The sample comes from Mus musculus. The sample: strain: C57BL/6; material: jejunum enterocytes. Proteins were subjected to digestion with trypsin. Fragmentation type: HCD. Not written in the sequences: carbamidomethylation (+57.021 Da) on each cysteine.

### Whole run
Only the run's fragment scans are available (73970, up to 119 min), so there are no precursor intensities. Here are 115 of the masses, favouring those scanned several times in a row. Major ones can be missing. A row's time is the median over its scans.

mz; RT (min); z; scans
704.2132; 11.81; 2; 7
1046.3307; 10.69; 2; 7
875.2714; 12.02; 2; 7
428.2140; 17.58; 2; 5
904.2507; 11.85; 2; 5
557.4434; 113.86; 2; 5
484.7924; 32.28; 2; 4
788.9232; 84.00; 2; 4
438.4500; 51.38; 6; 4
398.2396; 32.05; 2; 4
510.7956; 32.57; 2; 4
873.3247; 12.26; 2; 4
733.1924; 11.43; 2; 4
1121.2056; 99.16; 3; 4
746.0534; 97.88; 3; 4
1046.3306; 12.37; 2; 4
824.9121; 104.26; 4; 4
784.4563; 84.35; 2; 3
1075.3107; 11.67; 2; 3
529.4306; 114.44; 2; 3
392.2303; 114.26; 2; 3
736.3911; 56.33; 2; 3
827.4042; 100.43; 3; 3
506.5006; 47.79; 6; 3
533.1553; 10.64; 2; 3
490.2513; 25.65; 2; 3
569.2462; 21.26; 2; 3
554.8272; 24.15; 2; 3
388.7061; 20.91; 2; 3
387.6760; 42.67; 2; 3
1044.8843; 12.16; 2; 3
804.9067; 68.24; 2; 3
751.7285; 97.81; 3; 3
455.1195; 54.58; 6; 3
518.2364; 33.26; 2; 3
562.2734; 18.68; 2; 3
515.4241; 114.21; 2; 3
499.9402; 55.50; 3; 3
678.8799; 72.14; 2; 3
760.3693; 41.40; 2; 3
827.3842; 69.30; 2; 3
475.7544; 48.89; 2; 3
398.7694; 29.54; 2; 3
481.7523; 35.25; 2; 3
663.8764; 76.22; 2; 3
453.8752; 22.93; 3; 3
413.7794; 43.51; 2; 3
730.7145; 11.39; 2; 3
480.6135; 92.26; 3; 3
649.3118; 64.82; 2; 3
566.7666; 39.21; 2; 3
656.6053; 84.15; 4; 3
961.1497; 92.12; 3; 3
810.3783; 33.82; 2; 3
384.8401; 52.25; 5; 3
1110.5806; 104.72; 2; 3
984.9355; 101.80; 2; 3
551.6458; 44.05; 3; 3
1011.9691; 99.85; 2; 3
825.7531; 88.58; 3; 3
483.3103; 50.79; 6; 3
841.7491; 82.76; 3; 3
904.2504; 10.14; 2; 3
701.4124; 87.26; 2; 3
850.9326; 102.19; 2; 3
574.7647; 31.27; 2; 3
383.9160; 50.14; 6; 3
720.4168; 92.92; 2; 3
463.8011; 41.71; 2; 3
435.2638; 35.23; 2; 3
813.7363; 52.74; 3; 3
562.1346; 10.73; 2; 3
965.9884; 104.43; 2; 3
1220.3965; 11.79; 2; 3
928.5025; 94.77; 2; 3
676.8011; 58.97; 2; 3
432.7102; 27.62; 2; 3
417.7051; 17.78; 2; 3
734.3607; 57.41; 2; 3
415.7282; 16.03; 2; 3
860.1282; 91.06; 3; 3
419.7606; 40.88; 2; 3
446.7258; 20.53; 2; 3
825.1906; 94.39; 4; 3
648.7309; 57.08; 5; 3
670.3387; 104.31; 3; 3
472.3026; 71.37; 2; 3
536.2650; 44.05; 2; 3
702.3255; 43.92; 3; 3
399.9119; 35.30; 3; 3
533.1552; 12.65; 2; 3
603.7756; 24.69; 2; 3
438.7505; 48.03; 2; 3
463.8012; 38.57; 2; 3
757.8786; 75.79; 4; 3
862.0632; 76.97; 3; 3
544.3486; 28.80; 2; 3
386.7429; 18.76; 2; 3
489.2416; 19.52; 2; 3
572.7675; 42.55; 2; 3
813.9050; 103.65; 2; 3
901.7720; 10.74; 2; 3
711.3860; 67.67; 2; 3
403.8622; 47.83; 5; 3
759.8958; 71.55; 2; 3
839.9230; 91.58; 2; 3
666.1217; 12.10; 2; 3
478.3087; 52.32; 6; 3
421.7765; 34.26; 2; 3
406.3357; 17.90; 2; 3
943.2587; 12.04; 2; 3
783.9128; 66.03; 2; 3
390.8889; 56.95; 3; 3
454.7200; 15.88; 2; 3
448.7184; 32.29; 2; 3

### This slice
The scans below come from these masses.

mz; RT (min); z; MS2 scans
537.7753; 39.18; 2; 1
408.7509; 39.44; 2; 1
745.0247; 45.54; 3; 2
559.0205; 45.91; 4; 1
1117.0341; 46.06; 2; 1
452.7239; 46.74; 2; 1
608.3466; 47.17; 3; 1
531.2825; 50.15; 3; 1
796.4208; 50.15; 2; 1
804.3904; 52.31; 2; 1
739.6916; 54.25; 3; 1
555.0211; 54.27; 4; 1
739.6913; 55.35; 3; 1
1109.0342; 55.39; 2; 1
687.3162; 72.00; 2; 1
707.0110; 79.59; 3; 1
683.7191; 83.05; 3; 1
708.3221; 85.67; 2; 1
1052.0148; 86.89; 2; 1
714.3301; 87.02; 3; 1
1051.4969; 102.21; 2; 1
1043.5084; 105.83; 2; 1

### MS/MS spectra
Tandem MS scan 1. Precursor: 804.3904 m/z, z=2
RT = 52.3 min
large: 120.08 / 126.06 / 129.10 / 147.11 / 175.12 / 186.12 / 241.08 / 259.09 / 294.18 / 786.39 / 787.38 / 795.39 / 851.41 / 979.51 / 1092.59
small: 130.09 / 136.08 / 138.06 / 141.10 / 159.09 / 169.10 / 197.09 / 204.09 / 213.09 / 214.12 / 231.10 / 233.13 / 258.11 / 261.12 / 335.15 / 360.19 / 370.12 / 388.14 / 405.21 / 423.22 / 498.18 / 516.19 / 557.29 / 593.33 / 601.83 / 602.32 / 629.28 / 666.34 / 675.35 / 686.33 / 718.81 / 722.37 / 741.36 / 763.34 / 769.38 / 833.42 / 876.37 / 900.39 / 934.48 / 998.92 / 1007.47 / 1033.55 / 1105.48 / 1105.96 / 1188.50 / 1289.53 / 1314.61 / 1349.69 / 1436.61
Fragment annotation: y1+ +K at 147.11, y2+ +F at 294.18, y3+ +E at 423.22, y5+ +GI at 593.33, y6+ +E at 722.37, y7+ +E at 851.41, y8+ +K at 979.51, y9+ +L at 1092.59, y11+ +EQ at 1349.69, y11++ at 675.35, b2+ +[+42.0106]-SE at 259.09, b3+ +E at 388.14, b4+ +Q at 516.19, b5+ +L at 629.28, b11+ at 1314.61, y1-H2O+ at 129.10, y1-NH3+ at 130.09, y3-H2O+ at 405.21, y10-H2O++ at 601.83, y10-NH3++ at 602.32, y11-H2O++ at 666.34, b2-H2O+ at 241.08, b3-H2O+ at 370.12, b4-H2O+ at 498.18, a2+ at 231.10, precursor-H2O++ at 795.39, internal EQ at 258.11, Imm-F at 120.08
Best hit: [+42.0106]-SEEQLKEEGIEFK
Match confidence: 0.85

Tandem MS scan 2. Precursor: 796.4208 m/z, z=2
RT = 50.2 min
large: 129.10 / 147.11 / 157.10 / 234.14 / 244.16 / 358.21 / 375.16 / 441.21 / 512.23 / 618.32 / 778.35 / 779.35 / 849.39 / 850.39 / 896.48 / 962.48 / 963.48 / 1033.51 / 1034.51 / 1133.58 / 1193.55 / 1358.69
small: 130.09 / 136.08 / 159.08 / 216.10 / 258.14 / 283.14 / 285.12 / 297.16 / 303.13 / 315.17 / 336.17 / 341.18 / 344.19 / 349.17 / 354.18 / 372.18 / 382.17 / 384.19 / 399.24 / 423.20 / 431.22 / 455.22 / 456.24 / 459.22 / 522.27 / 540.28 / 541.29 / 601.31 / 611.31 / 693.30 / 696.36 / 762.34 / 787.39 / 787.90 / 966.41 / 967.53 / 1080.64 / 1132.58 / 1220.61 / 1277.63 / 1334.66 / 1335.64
Fragment annotation: y1+ +K at 147.11, y2+ +S at 234.14, y3+ +D at 349.17, y4+ +Y at 512.23, y6+ +AI at 696.36, b8+ at 896.48, b9+ +A at 967.53, b12+ +IYD at 1358.69, y1-H2O+ at 129.10, y1-NH3+ at 130.09, y10-NH3++ at 540.28, precursor-NH3++ at 787.90, Imm-Y at 136.08
Best hit: RLEPVVSDAIYDSK
Match confidence: 0.99

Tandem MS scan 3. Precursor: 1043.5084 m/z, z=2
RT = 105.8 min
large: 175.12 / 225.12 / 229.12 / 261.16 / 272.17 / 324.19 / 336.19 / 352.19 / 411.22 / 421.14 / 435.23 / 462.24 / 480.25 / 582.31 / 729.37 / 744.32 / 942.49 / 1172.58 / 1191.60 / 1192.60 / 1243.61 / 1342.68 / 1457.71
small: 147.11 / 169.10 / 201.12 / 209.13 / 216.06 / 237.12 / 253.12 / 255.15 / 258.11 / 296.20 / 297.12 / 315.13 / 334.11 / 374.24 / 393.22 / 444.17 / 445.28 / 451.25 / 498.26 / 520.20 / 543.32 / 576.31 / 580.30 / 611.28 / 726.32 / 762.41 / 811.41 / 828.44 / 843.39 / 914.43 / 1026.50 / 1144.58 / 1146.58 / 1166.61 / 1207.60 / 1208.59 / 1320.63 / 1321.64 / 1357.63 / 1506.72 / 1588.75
Fragment annotation: y1+ +R at 175.12, y2+ +P at 272.17, y3+ +Y at 435.23, y4+ +F at 582.31, y5+ +F at 729.37, y6+ +V at 828.44, y7+ +N at 942.49, y9+ +ET at 1172.58, y10+ +A at 1243.61, y11+ +V at 1342.68, y12+ +D at 1457.71, y13+ +M at 1588.75, b2+ +[-17.0265]-QL at 225.12, b3+ +V at 324.19, b4+ +S at 411.22, b5+ +S at 498.26, b7+ +MD at 744.32, b8+ +V at 843.39, b9+ +A at 914.43, b13+ at 1357.63, y2-NH3+ at 255.15, y6-NH3+ at 811.41, y8-NH3+ at 1026.50, b4-H2O+ at 393.22, b5-H2O+ at 480.25, b6-H2O+ at 611.28, b7-H2O+ at 726.32, a3+ at 296.20, internal SMD at 334.11, internal SSMD at 421.14, internal TNVF at 462.24
Best hit: [-17.0265]-QLVSSMDVAETNVFFYPR
Match confidence: 0.90

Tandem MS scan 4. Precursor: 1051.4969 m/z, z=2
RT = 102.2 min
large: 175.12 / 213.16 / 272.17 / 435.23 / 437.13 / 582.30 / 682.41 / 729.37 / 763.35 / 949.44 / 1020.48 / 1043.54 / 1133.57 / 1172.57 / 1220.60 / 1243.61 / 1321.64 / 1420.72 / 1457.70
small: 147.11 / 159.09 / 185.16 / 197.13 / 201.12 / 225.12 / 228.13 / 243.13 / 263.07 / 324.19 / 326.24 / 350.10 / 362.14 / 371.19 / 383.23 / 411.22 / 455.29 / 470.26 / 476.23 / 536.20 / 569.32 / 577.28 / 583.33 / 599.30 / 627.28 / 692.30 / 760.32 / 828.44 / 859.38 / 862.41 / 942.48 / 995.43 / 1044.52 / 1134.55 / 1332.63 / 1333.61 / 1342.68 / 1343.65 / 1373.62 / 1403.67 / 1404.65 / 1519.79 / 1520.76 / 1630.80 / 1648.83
Relative to scan 3, this peptide measures about 15.98 Da heavier. Recurring here: that scan's y4+, y5+, y6+, y7+, y9+, y10+, y11+ and y12+. Shifted by that mass: that scan's b8+ to 859.38, b13+ to 1373.62.
Fragment annotation: y1+ +R at 175.12, y2+ +P at 272.17, y3+ +Y at 435.23, y4+ +F at 582.30, y5+ +F at 729.37, y6+ +V at 828.44, y7+ +N at 942.48, y8+ +T at 1043.54, y9+ +E at 1172.57, y10+ +A at 1243.61, y11+ +V at 1342.68, y12+ +D at 1457.70, b2+ +[-17.0265]-QL at 225.12, b3+ +V at 324.19, b4+ +S at 411.22, b7+ +SM[+15.9949]D at 760.32, b8+ +V at 859.38, b13+ at 1373.62, b6-H2O+ at 627.28, a2+ at 197.13, a4+ at 383.23, internal LV-CO at 185.16, internal LV at 213.16, internal M[+15.9949]D at 263.07, internal SM[+15.9949]D at 350.10, internal M[+15.9949]DV at 362.14, internal SSM[+15.9949]D at 437.13
Best hit: [-17.0265]-QLVSSM[+15.9949]DVAETNVFFYPR
Match confidence: 0.99

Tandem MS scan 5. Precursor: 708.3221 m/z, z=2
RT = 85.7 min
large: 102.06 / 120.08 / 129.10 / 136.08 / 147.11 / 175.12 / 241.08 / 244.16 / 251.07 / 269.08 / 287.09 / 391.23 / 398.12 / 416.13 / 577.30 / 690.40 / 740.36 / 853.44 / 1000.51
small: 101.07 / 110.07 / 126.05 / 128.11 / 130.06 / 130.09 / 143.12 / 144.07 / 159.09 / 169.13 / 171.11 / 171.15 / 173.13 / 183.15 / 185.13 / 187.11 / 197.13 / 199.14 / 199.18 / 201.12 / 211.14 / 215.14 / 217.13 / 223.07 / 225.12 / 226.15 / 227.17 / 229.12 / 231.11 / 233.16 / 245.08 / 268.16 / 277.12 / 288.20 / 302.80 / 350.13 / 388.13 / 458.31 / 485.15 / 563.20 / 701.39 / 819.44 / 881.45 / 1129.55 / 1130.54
Fragment annotation: y1+ +K at 147.11, y2+ +P at 244.16, y3+ +F at 391.23, y5+ +GE at 577.30, y6+ +Y at 740.36, y7+ +L at 853.44, y8+ +F at 1000.51, y9+ +E at 1129.55, b2+ +[+42.0106]-ED at 287.09, b3+ +E at 416.13, b4+ +F at 563.20, y1-H2O+ at 129.10, y1-NH3+ at 130.09, y2-H2O+ at 226.15, b2-H2O+ at 269.08, b3-H2O+ at 398.12, a1+ at 144.07, a3+ at 388.13, internal DE at 245.08, internal EF at 277.12, internal YGE at 350.13, Imm-E at 102.06, Imm-F at 120.08, Imm-Y at 136.08
Best hit: [+42.0106]-EDEFLYGEFPK
Match confidence: 0.85

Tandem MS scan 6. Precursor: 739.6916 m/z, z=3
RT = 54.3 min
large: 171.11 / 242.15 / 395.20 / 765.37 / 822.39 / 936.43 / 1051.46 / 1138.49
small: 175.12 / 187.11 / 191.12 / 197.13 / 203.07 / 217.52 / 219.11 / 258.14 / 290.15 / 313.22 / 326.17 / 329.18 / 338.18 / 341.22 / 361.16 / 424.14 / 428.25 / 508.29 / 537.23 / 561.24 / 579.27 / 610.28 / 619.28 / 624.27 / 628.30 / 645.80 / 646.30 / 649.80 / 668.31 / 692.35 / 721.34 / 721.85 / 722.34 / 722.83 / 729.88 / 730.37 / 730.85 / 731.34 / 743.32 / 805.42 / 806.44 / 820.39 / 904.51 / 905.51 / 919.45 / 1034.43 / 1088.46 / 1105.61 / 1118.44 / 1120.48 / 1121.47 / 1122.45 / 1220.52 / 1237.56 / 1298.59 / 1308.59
Fragment annotation: y5+ at 628.30, y6+ +D at 743.32, y9+ +DMV at 1088.46, y11+ +PL at 1298.59, y11++ at 649.80, b6+ at 624.27, b7++ +P at 361.16, b8+ +V at 820.39, b9+ +V at 919.45
Best hit: GSQHDVPVVPLDMVDHQTDK
Match confidence: 0.90
Likely also present: GLAVSDNGPCLGYR, charge 2, m/z 739.86; its peaks: b2+ at 171.11, y1+ at 175.12, b3+ at 242.15, b4+ at 341.22, y3+ at 395.20, y5+ at 668.31, y6+ at 765.37, y7+ at 822.39, y9+ at 1051.46, y12+ at 1308.59

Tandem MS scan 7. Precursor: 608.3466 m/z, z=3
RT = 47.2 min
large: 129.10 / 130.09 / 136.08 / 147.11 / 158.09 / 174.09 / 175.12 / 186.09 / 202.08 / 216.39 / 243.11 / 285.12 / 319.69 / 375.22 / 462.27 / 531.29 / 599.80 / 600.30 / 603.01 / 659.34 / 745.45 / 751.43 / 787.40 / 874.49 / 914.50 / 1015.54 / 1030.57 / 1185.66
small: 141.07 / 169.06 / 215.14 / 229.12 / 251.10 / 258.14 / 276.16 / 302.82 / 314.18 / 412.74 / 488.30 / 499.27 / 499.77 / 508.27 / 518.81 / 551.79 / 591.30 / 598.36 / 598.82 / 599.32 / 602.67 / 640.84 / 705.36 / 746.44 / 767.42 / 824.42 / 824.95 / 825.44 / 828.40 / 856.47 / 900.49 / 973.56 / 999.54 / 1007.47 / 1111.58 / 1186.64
Fragment annotation: y1+ +R at 175.12, y5+ at 531.29, y6+ +Q at 659.34, y7+ +Q at 787.40, y8+ +L at 900.49, y9+ +V at 999.54, y11+ +SV at 1185.66, b5++ at 319.69, b7++ +SV at 412.74, b8++ +V at 462.27, b9++ +L at 518.81, b15++ at 824.95, y1-NH3+ at 158.09, y15-NH3++ at 825.44, precursor-NH3+++ at 602.67
Best hit: RRPLDSVVLQQGLADR
Match confidence: 0.90
Likely also present: NAGVEGSLIVEK, charge 2, m/z 608.33; its peaks: y1+ at 147.11, b2+ at 186.09, b3+ at 243.11, y2+ at 276.16, y3+ at 375.22, y4+ at 488.30, y8+ at 874.49, y10+ at 1030.57

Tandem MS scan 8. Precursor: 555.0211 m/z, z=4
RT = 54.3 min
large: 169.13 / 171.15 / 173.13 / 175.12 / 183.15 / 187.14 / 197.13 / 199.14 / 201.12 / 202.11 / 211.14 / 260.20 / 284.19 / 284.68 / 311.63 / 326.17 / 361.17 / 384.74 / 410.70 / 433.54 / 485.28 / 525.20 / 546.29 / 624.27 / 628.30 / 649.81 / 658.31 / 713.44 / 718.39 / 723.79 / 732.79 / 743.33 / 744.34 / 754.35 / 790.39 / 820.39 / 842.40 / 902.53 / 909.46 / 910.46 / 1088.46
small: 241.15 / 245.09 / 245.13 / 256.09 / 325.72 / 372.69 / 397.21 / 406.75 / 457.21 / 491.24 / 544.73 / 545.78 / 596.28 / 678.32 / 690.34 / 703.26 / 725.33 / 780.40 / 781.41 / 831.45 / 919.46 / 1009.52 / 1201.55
Same neutral mass as scan 6, in a different charge state and at about the same time. The peaks in common include scan 6's b6+, b7++, b8+, b9+, y5+, y6+, y9+ and y11++.
Fragment annotation: y4+ at 491.24, y5+ +H at 628.30, y6+ +D at 743.33, y7+ +V at 842.40, y9+ +DM at 1088.46, y9++ at 544.73, y10+ +L at 1201.55, y11++ +P at 649.81, y11+++ at 433.54, b5+ at 525.20, b6+ +V at 624.27, b7++ +P at 361.17, b8+ +V at 820.39, b8++ at 410.70, b9+ +V at 919.46, b3-NH3+ at 256.09, a3+ at 245.13, a6+ at 596.28, internal PLD at 326.17, internal PLDM at 457.21
Best hit: GSQHDVPVVPLDMVDHQTDK
Match confidence: 0.99

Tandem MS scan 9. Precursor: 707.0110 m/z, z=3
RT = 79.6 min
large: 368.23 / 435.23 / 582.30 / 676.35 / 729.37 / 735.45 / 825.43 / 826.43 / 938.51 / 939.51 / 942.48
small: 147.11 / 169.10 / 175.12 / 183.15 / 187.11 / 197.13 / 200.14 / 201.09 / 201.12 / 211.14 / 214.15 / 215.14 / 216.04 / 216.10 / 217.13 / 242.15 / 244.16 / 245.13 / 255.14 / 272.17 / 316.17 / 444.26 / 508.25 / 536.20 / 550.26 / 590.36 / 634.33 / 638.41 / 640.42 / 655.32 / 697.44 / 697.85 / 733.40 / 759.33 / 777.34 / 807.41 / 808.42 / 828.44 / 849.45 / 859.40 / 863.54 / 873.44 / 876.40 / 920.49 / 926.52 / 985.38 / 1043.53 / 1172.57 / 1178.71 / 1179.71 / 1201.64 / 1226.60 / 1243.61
Relative to scan 4, the neutral mass is about 17.03 Da heavier. Shared peaks include scan 4's y3+, y4+, y5+, y6+, y7+, y8+, y9+ and y10+. Moved by the same mass: scan 4's b2+ to 242.15, b7+ to 777.34, b8+ to 876.40.
Fragment annotation: y1+ +R at 175.12, y2+ +P at 272.17, y3+ +Y at 435.23, y4+ +F at 582.30, y5+ +F at 729.37, y6+ +V at 828.44, y7+ +N at 942.48, y8+ +T at 1043.53, y9+ +E at 1172.57, y10+ +A at 1243.61, b2+ +QL at 242.15, b7+ at 777.34, b8+ +V at 876.40, y2-NH3+ at 255.14, y10-NH3+ at 1226.60, b7-H2O+ at 759.33, b8-NH3+ at 859.40, a2+ at 214.15, internal NVFF at 508.25
Best hit: QLVSSM[+15.9949]DVAETNVFFYPR
Match confidence: 0.99

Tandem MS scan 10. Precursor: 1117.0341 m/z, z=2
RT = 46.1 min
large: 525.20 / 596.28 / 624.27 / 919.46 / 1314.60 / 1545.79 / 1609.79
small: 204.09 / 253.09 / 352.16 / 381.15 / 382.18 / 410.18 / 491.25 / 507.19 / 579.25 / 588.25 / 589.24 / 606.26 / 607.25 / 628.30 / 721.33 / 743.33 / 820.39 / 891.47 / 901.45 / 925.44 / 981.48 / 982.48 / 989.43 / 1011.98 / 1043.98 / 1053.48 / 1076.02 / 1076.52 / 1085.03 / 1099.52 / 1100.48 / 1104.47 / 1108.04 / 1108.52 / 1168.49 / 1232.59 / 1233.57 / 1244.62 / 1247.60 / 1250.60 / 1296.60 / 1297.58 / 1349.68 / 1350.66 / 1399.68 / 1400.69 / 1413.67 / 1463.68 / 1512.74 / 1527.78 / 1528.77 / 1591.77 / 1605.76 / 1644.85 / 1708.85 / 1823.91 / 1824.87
Relative to scan 8, the neutral mass is about 16.00 Da heavier. Shared peaks include that scan's b5+, b6+, b8+, b9+, y4+, y5+ and y6+.
Fragment annotation: y4+ at 491.25, y5+ +H at 628.30, y6+ +D at 743.33, y8+ +M[+15.9949]V at 989.43, y11+ +PLD at 1314.60, y12+ +V at 1413.67, y13+ +V at 1512.74, y14+ +P at 1609.79, y15+ +V at 1708.85, b4+ at 410.18, b5+ +D at 525.20, b6+ +V at 624.27, b7+ +P at 721.33, b8+ +V at 820.39, b9+ +V at 919.46, b12+ +PLD at 1244.62, b15+ +M[+15.9949]VD at 1605.76, b19++ at 1043.98, y8-CH4SO+ at 925.44, y11-CH4SO+ at 1250.60, y11-H2O+ at 1296.60, y11-NH3+ at 1297.58, y12-CH4SO+ at 1349.68, y14-CH4SO+ at 1545.79, y14-H2O+ at 1591.77, y15-CH4SO+ at 1644.85, b5-H2O+ at 507.19, b6-H2O+ at 606.26, b9-H2O+ at 901.45, a4+ at 382.18, a6+ at 596.28, a9+ at 891.47, precursor-CH4SO++ at 1085.03, precursor-NH3++ at 1108.52, internal HD at 253.09, internal HDV at 352.16, internal QHD at 381.15
Best hit: GSQHDVPVVPLDM[+15.9949]VDHQTDK
Match confidence: 0.99

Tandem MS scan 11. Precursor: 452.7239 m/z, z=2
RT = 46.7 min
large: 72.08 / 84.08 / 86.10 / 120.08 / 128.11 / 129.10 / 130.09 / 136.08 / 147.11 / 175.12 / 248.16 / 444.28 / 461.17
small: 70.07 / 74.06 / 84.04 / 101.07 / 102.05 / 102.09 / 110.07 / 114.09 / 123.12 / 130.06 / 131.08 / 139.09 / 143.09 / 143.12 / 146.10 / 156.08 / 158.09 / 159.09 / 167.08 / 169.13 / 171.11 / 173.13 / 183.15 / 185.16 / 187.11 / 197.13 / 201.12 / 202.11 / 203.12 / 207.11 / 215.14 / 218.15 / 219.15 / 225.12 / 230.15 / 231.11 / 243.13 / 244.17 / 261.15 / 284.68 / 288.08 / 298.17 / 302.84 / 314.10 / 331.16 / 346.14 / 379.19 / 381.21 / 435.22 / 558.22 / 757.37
Fragment annotation: no assignments
Best hit: unidentified

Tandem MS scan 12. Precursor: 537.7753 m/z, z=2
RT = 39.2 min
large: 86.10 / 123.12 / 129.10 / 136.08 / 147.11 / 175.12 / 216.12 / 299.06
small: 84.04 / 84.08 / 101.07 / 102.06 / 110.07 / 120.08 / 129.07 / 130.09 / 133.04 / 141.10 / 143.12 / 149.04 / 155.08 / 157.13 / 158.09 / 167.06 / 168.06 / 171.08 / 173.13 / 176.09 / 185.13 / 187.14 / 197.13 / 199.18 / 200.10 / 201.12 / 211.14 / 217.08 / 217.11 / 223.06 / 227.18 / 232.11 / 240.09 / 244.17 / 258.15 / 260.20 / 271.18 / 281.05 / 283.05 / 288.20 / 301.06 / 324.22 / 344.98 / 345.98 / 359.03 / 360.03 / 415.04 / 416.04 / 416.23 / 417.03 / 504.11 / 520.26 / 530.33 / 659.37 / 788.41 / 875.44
Fragment annotation: y1+ +R at 175.12, y2+ +L at 288.20, y4+ +EL at 530.33, y5+ +E at 659.37, y6+ +E at 788.41, y7+ +S at 875.44, b2+ +AG at 129.07, b3+ +A at 200.10, y1-NH3+ at 158.09, y2-NH3+ at 271.18, a2+ at 101.07, Imm-E-H2O at 84.04, Imm-L/I at 86.10, Imm-E at 102.06
Best hit: AGASEEELLR
Match confidence: 0.99

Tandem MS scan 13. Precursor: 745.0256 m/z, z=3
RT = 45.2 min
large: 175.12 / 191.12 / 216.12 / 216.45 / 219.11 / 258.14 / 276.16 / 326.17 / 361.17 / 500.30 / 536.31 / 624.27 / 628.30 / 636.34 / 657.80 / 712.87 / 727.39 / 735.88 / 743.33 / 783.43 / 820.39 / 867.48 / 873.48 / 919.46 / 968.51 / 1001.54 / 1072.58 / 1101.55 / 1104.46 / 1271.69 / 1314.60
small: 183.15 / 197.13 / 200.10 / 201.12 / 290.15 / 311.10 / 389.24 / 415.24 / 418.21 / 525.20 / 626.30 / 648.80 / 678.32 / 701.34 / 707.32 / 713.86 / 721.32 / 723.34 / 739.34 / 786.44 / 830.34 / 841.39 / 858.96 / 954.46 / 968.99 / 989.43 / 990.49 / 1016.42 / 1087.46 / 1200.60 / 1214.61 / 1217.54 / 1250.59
The same neutral mass as scan 10, in a different charge state. Shared peaks include that scan's b6+, b7+, b8+, b9+, y5+, y6+, y8+ and y11+.
Fragment annotation: y5+ at 628.30, y6+ +D at 743.33, y8+ +M[+15.9949]V at 989.43, y9+ +D at 1104.46, y10+ +L at 1217.54, y11+ +P at 1314.60, y11++ at 657.80, b5+ at 525.20, b6+ +V at 624.27, b7+ +P at 721.32, b7++ at 361.17, b8+ +V at 820.39, b9+ +V at 919.46, y11-CH4SO+ at 1250.59, y11-H2O++ at 648.80, internal PLD at 326.17
Best hit: GSQHDVPVVPLDM[+15.9949]VDHQTDK
Match confidence: 0.99
Likely also present: AFAQAQSHIFIEK, charge 2, m/z 745.39; its peaks: b2+ at 219.11, y2+ at 276.16, b3+ at 290.15, y3+ at 389.24, b4+ at 418.21, y4+ at 536.31, b8+ at 841.39, y7+ at 873.48, y8+ at 1001.54, y9+ at 1072.58, b10+ at 1101.55

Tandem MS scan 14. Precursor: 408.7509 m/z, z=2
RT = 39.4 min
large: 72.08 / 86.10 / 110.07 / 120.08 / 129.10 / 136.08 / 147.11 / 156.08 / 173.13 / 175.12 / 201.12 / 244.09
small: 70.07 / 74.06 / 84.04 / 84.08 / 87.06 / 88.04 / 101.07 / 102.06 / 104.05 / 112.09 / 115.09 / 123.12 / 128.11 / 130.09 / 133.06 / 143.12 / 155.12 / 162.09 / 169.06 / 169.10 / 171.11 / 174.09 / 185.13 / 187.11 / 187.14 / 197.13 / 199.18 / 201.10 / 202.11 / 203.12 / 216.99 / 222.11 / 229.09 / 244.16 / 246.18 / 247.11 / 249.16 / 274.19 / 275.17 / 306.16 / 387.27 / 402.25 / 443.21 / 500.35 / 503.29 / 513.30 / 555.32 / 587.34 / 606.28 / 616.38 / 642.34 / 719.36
Fragment annotation: y1+ +R at 175.12, y2+ +V at 274.19, y3+ +Q at 402.25, y4+ +T at 503.29, y5+ +L at 616.38, b2+ +SL at 201.12, a2+ at 173.13, Imm-V at 72.08, Imm-T at 74.06, Imm-Q-NH3 at 84.04, Imm-L/I at 86.10, Imm-Q at 101.07, Imm-R-NH3 at 112.09
Best hit: SLLTQVR
Match confidence: 0.98

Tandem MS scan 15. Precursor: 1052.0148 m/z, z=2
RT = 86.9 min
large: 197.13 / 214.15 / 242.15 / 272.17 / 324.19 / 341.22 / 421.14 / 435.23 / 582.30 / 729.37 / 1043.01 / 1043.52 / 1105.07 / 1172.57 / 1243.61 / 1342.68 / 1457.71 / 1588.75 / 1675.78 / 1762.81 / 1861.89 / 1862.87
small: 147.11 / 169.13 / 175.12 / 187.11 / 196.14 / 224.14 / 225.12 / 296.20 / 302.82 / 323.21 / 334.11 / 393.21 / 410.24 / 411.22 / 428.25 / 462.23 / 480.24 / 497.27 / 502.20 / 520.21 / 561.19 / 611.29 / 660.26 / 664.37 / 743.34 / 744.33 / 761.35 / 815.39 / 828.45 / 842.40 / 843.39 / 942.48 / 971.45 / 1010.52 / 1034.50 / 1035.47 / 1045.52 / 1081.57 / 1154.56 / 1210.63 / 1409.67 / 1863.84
Compared with scan 9, the neutral mass is about 16.00 Da lighter. Recurring here: scan 9's y1+, y2+, y3+, y4+, y5+, y7+, y9+ and y10+. Moved by the same mass: that scan's b7+ to 761.35.
Fragment annotation: y1+ +R at 175.12, y2+ +P at 272.17, y3+ +Y at 435.23, y4+ +F at 582.30, y5+ +F at 729.37, y7+ +NV at 942.48, y9+ +ET at 1172.57, y10+ +A at 1243.61, y11+ +V at 1342.68, y12+ +D at 1457.71, y13+ +M at 1588.75, y14+ +S at 1675.78, y15+ +S at 1762.81, y16+ +V at 1861.89, b2+ +QL at 242.15, b3+ +V at 341.22, b4+ +S at 428.25, b7+ +SMD at 761.35, y9-H2O+ at 1154.56, b2-H2O+ at 224.14, b2-NH3+ at 225.12, b3-H2O+ at 323.21, b3-NH3+ at 324.19, b4-H2O+ at 410.24, b4-NH3+ at 411.22, b5-H2O+ at 497.27, b7-H2O+ at 743.34, b7-NH3+ at 744.33, b8-H2O+ at 842.40, b8-NH3+ at 843.39, a2+ at 214.15, precursor-H2O++ at 1043.01, internal VS at 187.11, internal SMD at 334.11, internal SSMD at 421.14, internal TNVF at 462.23
Best hit: QLVSSMDVAETNVFFYPR
Match confidence: 0.99

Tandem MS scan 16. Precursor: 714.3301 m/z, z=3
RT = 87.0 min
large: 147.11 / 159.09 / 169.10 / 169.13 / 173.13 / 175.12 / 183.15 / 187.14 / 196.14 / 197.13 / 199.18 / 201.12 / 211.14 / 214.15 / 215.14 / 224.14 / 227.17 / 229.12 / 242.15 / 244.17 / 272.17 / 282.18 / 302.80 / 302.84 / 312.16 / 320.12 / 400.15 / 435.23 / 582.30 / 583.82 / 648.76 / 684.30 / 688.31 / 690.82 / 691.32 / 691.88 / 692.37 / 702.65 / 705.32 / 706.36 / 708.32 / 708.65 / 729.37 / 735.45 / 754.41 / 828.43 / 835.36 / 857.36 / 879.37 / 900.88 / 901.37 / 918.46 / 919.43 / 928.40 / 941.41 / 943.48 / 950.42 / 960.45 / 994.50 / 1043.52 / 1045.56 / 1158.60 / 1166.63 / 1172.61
Compared with scan 15, this peptide measures about 37.95 Da heavier. Recurring here: that scan's b2+, y1+, y2+, y3+, y4+ and y5+.
Fragment annotation: y1+ +R at 175.12, y2+ +P at 272.17, y3+ +Y at 435.23, y4+ +F at 582.30, y5+ +F at 729.37, y6+ +V at 828.43, y8+ +TN at 1043.52, y11++ +VAE[+37.9559] at 690.82, y14++ +SMD at 857.36, y15++ +S at 900.88, y16++ +V at 950.42, b2+ +QL at 242.15, y16-H2O++ at 941.41, b2-H2O+ at 224.14, a2+ at 214.15, precursor-H2O+++ at 708.32, precursor-NH3+++ at 708.65, y11++ iso1 at 691.32
Best hit: QLVSSMDVAETNVFFYPR with a potassium ion in place of a proton (+37.956 Da) (unlocalised)
Match confidence: 0.90

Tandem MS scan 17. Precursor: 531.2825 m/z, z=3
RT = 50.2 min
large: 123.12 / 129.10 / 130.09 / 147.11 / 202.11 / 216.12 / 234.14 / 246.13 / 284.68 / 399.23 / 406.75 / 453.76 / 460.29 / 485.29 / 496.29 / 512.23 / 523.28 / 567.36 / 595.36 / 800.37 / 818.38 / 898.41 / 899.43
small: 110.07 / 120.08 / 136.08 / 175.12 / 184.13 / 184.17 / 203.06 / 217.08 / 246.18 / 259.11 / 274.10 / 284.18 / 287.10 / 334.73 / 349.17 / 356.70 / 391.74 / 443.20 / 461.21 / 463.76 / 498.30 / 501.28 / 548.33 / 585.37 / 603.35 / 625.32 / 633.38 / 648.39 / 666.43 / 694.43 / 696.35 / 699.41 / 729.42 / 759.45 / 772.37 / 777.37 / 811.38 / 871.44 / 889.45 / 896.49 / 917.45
The same neutral mass as scan 2, in a different charge state and at about the same time. Recurring here: that scan's b8+, y1+, y2+, y3+, y4+ and y6+.
Fragment annotation: y1+ +K at 147.11, y2+ +S at 234.14, y3+ +D at 349.17, y4+ +Y at 512.23, y5+ +I at 625.32, y6+ +A at 696.35, y7+ +D at 811.38, y8+ +S at 898.41, b3+ +RLE at 399.23, b4+ +P at 496.29, b5+ +V at 595.36, b6+ +V at 694.43, b8+ +SD at 896.49, y1-H2O+ at 129.10, y1-NH3+ at 130.09, a5+ at 567.36, a6+ at 666.43, internal SDA at 274.10, Imm-Y at 136.08
Best hit: RLEPVVSDAIYDSK
Match confidence: 0.99

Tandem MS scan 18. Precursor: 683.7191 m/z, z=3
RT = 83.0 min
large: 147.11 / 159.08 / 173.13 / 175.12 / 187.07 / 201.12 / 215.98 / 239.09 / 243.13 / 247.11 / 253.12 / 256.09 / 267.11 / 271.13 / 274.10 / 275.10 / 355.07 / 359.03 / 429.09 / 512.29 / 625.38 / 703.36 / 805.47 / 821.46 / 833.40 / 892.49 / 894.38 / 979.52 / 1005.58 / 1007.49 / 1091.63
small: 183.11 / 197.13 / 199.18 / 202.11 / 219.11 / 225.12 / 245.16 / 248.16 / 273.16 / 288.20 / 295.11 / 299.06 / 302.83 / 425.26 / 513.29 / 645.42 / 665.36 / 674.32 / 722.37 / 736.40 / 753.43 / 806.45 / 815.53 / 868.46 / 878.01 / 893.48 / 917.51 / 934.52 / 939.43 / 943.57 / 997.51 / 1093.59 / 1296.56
Fragment annotation: y1+ +K at 147.11, y2+ +T at 248.16, y6+ at 645.42, y8+ +AV at 815.53, y9+ +Q at 943.57, y17++ at 878.01, b2+ +M[+15.9949]F at 295.11, b8+ at 894.38, b9+ +I at 1007.49, b17-H2O++ at 892.49, a2+ at 267.11
Best hit: M[+15.9949]FGIDKDAIVQAVKGLVTK
Match confidence: 0.90

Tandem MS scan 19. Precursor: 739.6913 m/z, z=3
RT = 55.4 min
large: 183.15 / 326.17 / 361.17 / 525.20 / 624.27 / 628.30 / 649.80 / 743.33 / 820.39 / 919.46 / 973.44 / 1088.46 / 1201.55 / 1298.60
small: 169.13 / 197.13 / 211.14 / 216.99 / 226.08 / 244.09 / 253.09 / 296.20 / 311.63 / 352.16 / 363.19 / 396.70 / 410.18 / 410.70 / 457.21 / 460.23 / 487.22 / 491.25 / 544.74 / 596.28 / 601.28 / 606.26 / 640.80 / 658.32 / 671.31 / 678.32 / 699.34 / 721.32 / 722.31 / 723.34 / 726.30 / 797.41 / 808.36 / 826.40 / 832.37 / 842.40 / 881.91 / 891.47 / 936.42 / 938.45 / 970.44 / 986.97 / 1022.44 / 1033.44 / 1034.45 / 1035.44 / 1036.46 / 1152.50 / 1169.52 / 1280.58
The same precursor as scan 6. Shared peaks include that scan's b7++, b8+, b9+, y5+, y6+, y9+, y11+ and y11++.
Fragment annotation: y3+ +TDK at 363.19, y4+ +Q at 491.25, y5+ +H at 628.30, y6+ +D at 743.33, y7+ +V at 842.40, y8+ +M at 973.44, y8++ at 487.22, y9+ +D at 1088.46, y9++ at 544.74, y10+ +L at 1201.55, y10++ at 601.28, y11+ +P at 1298.60, y11++ at 649.80, y12++ +V at 699.34, b4+ at 410.18, b5+ +D at 525.20, b6+ +V at 624.27, b7+ +P at 721.32, b7++ at 361.17, b8+ +V at 820.39, b8++ at 410.70, b9+ +V at 919.46, b9++ at 460.23, y11-H2O+ at 1280.58, y11-H2O++ at 640.80, b6-H2O+ at 606.26, b7-H2O++ at 352.16, a6+ at 596.28, a9+ at 891.47, internal VP-CO at 169.13, internal PL-CO at 183.15, internal VP at 197.13, internal PL at 211.14, internal HD at 253.09, internal VPV at 296.20, internal PLD at 326.17, internal PLDM at 457.21, internal PLDMVD at 671.31
Best hit: GSQHDVPVVPLDMVDHQTDK
Match confidence: 0.99

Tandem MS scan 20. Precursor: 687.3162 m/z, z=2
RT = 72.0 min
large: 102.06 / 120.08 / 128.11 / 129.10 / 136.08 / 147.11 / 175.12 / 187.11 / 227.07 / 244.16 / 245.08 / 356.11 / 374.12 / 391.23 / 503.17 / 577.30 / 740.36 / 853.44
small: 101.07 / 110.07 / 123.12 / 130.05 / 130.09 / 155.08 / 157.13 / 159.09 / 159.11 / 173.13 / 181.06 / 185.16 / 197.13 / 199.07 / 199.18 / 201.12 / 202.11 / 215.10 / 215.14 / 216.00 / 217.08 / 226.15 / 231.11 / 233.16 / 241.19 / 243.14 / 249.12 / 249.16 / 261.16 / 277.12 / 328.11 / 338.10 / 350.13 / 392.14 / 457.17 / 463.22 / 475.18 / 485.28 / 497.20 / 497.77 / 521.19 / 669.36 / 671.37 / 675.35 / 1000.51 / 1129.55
Against scan 5, this peptide measures about 42.01 Da lighter. Shared peaks include that scan's y1+, y2+, y3+, y5+, y6+, y7+, y8+ and y9+. Shifted by that mass: scan 5's b2+ to 245.08, b3+ to 374.12, b4+ to 521.19.
Fragment annotation: y1+ +K at 147.11, y2+ +P at 244.16, y3+ +F at 391.23, y5+ +GE at 577.30, y6+ +Y at 740.36, y7+ +L at 853.44, y8+ +F at 1000.51, y9+ +E at 1129.55, b2+ +ED at 245.08, b3+ +E at 374.12, b4+ +F at 521.19, y1-H2O+ at 129.10, y1-NH3+ at 130.09, y2-H2O+ at 226.15, b2-H2O+ at 227.07, b3-H2O+ at 356.11, b4-H2O+ at 503.17, a1+ at 102.06, a2+ at 217.08, internal FL-CO at 233.16, internal EF-CO at 249.12, internal FL at 261.16, internal EF at 277.12, internal YGE at 350.13, internal DEF at 392.14, internal LYGE at 463.22, internal YGEF at 497.20, Imm-F at 120.08, Imm-Y at 136.08
Best hit: EDEFLYGEFPK
Match confidence: 0.99

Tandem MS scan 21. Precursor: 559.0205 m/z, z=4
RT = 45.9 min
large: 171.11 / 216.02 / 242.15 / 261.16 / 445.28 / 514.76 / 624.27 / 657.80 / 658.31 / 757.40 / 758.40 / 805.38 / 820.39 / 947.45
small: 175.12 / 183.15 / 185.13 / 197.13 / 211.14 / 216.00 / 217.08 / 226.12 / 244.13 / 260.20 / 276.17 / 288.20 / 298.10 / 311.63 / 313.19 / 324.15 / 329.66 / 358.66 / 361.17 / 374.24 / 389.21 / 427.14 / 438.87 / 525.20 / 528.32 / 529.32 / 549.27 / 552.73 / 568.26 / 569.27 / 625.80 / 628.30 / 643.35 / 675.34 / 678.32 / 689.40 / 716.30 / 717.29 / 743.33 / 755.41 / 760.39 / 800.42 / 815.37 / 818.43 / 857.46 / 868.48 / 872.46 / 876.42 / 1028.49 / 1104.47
Same neutral mass as scan 10, at another charge and at about the same time. Shared peaks include that scan's b5+, b6+, b8+, y5+ and y6+.
Fragment annotation: y5+ at 628.30, y6+ +D at 743.33, y9+ +DM[+15.9949]V at 1104.47, y9++ at 552.73, y11++ +PL at 657.80, y11+++ at 438.87, y14++ +PVV at 805.38, b5+ at 525.20, b6+ +V at 624.27, b7++ +P at 361.17, b8+ +V at 820.39, y2-H2O+ at 244.13, y11-CH4SO++ at 625.80
Best hit: GSQHDVPVVPLDM[+15.9949]VDHQTDK
Match confidence: 0.90

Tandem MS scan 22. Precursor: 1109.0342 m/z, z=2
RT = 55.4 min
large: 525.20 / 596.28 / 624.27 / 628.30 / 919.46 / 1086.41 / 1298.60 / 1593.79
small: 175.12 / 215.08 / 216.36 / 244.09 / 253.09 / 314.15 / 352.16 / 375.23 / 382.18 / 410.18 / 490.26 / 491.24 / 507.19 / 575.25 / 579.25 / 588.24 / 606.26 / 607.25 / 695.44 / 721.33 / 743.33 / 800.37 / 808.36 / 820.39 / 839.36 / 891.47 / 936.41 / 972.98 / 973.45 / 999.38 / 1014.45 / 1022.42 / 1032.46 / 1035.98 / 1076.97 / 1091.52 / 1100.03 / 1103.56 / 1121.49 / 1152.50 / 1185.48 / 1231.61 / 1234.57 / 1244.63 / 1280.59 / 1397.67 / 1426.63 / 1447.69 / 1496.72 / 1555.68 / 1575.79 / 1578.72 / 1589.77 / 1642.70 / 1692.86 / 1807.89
Same neutral mass as scan 6, in a different charge state. Recurring here: that scan's b6+, b8+, b9+, y5+, y6+ and y11+.
Fragment annotation: y4+ at 491.24, y5+ +H at 628.30, y6+ +D at 743.33, y8+ +MV at 973.45, y11+ +PLD at 1298.60, y12+ +V at 1397.67, y14+ +PV at 1593.79, y15+ +V at 1692.86, y16+ +D at 1807.89, y17++ +H at 972.98, b4+ at 410.18, b5+ +D at 525.20, b6+ +V at 624.27, b7+ +P at 721.33, b8+ +V at 820.39, b9+ +V at 919.46, b12+ +PLD at 1244.63, b15+ +MVD at 1589.77, b19++ at 1035.98, y11-H2O+ at 1280.59, y14-H2O+ at 1575.79, b5-H2O+ at 507.19, b6-H2O+ at 606.26, a4+ at 382.18, a6+ at 596.28, a9+ at 891.47, precursor-H2O++ at 1100.03, internal HD at 253.09, internal HDV at 352.16
Best hit: GSQHDVPVVPLDMVDHQTDK
Match confidence: 0.99
Likely also present: MTVNESEQLVSCSM[+15.9949]DDTVR, charge 2, m/z 1108.98; its peaks: y1+ at 175.12, y3+ at 375.23, y4+ at 490.26, b5+ at 575.25, y7+ at 839.36, y8+ at 999.38, b9+ at 1032.46, y9+ at 1086.41, y10+ at 1185.48, y12+ at 1426.63, y13+ at 1555.68, y14+ at 1642.70

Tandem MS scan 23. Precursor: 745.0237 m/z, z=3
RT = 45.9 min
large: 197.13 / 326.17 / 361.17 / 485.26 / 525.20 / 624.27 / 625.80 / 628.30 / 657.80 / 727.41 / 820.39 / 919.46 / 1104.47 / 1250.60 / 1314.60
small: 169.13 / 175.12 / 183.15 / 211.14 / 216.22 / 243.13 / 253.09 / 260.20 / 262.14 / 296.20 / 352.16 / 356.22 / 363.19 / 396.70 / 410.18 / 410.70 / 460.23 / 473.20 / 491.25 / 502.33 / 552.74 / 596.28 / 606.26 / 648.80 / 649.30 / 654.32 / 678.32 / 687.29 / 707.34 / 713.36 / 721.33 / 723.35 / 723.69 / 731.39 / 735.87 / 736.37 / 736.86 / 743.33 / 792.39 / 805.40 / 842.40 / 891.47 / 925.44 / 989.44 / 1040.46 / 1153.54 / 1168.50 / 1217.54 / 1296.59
The same neutral mass as scan 21, in a different charge state and at about the same time. Shared peaks include scan 21's b7++, b8+, y5+, y6+, y9+, y9++, y11++ and y14++.
Fragment annotation: y2+ +DK at 262.14, y3+ +T at 363.19, y4+ +Q at 491.25, y5+ +H at 628.30, y6+ +D at 743.33, y7+ +V at 842.40, y8+ +M[+15.9949] at 989.44, y9+ +D at 1104.47, y9++ at 552.74, y10+ +L at 1217.54, y11+ +P at 1314.60, y11++ at 657.80, y12++ +V at 707.34, y14++ +PV at 805.40, y17+++ +HDV at 654.32, b4+ at 410.18, b5+ +D at 525.20, b6+ +V at 624.27, b7+ +P at 721.33, b7++ at 361.17, b8+ +V at 820.39, b8++ at 410.70, b9+ +V at 919.46, b9++ at 460.23, y9-CH4SO+ at 1040.46, y11-CH4SO+ at 1250.60, y11-H2O+ at 1296.59, y11-CH4SO++ at 625.80, y11-H2O++ at 648.80, b6-H2O+ at 606.26, b7-H2O++ at 352.16, b14-H2O++ at 736.86, a6+ at 596.28, a9+ at 891.47, precursor-CH4SO+++ at 723.69, internal VP-CO at 169.13, internal PL-CO at 183.15, internal VP at 197.13, internal PL at 211.14, internal HD at 253.09, internal VPV at 296.20, internal PLD at 326.17, internal PLDM[+15.9949] at 473.20, y11-H2O++ iso1 at 649.30
Best hit: GSQHDVPVVPLDM[+15.9949]VDHQTDK
Match confidence: 0.99

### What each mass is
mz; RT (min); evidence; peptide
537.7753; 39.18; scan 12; AGASEEELLR
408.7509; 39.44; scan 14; SLLTQVR
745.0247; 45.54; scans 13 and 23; GSQHDVPVVPLDM[+15.9949]VDHQTDK
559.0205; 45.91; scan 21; GSQHDVPVVPLDM[+15.9949]VDHQTDK
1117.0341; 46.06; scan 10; GSQHDVPVVPLDM[+15.9949]VDHQTDK
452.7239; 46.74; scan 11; unassigned
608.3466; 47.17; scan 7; RRPLDSVVLQQGLADR
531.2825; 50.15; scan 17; RLEPVVSDAIYDSK
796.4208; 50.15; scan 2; RLEPVVSDAIYDSK
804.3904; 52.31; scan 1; [+42.0106]-SEEQLKEEGIEFK
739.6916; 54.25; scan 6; GSQHDVPVVPLDMVDHQTDK
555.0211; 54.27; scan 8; GSQHDVPVVPLDMVDHQTDK
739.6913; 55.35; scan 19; GSQHDVPVVPLDMVDHQTDK
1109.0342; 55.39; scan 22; GSQHDVPVVPLDMVDHQTDK
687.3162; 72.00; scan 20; EDEFLYGEFPK
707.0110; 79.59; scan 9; QLVSSM[+15.9949]DVAETNVFFYPR
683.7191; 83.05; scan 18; M[+15.9949]FGIDKDAIVQAVKGLVTK
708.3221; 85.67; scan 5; [+42.0106]-EDEFLYGEFPK
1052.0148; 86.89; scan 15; QLVSSMDVAETNVFFYPR
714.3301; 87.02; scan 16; QLVSSMDVAETNVFFYPR plus a potassium ion in place of a proton (+37.956 Da), site not determined
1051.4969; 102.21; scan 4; [-17.0265]-QLVSSM[+15.9949]DVAETNVFFYPR
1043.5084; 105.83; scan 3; [-17.0265]-QLVSSMDVAETNVFFYPR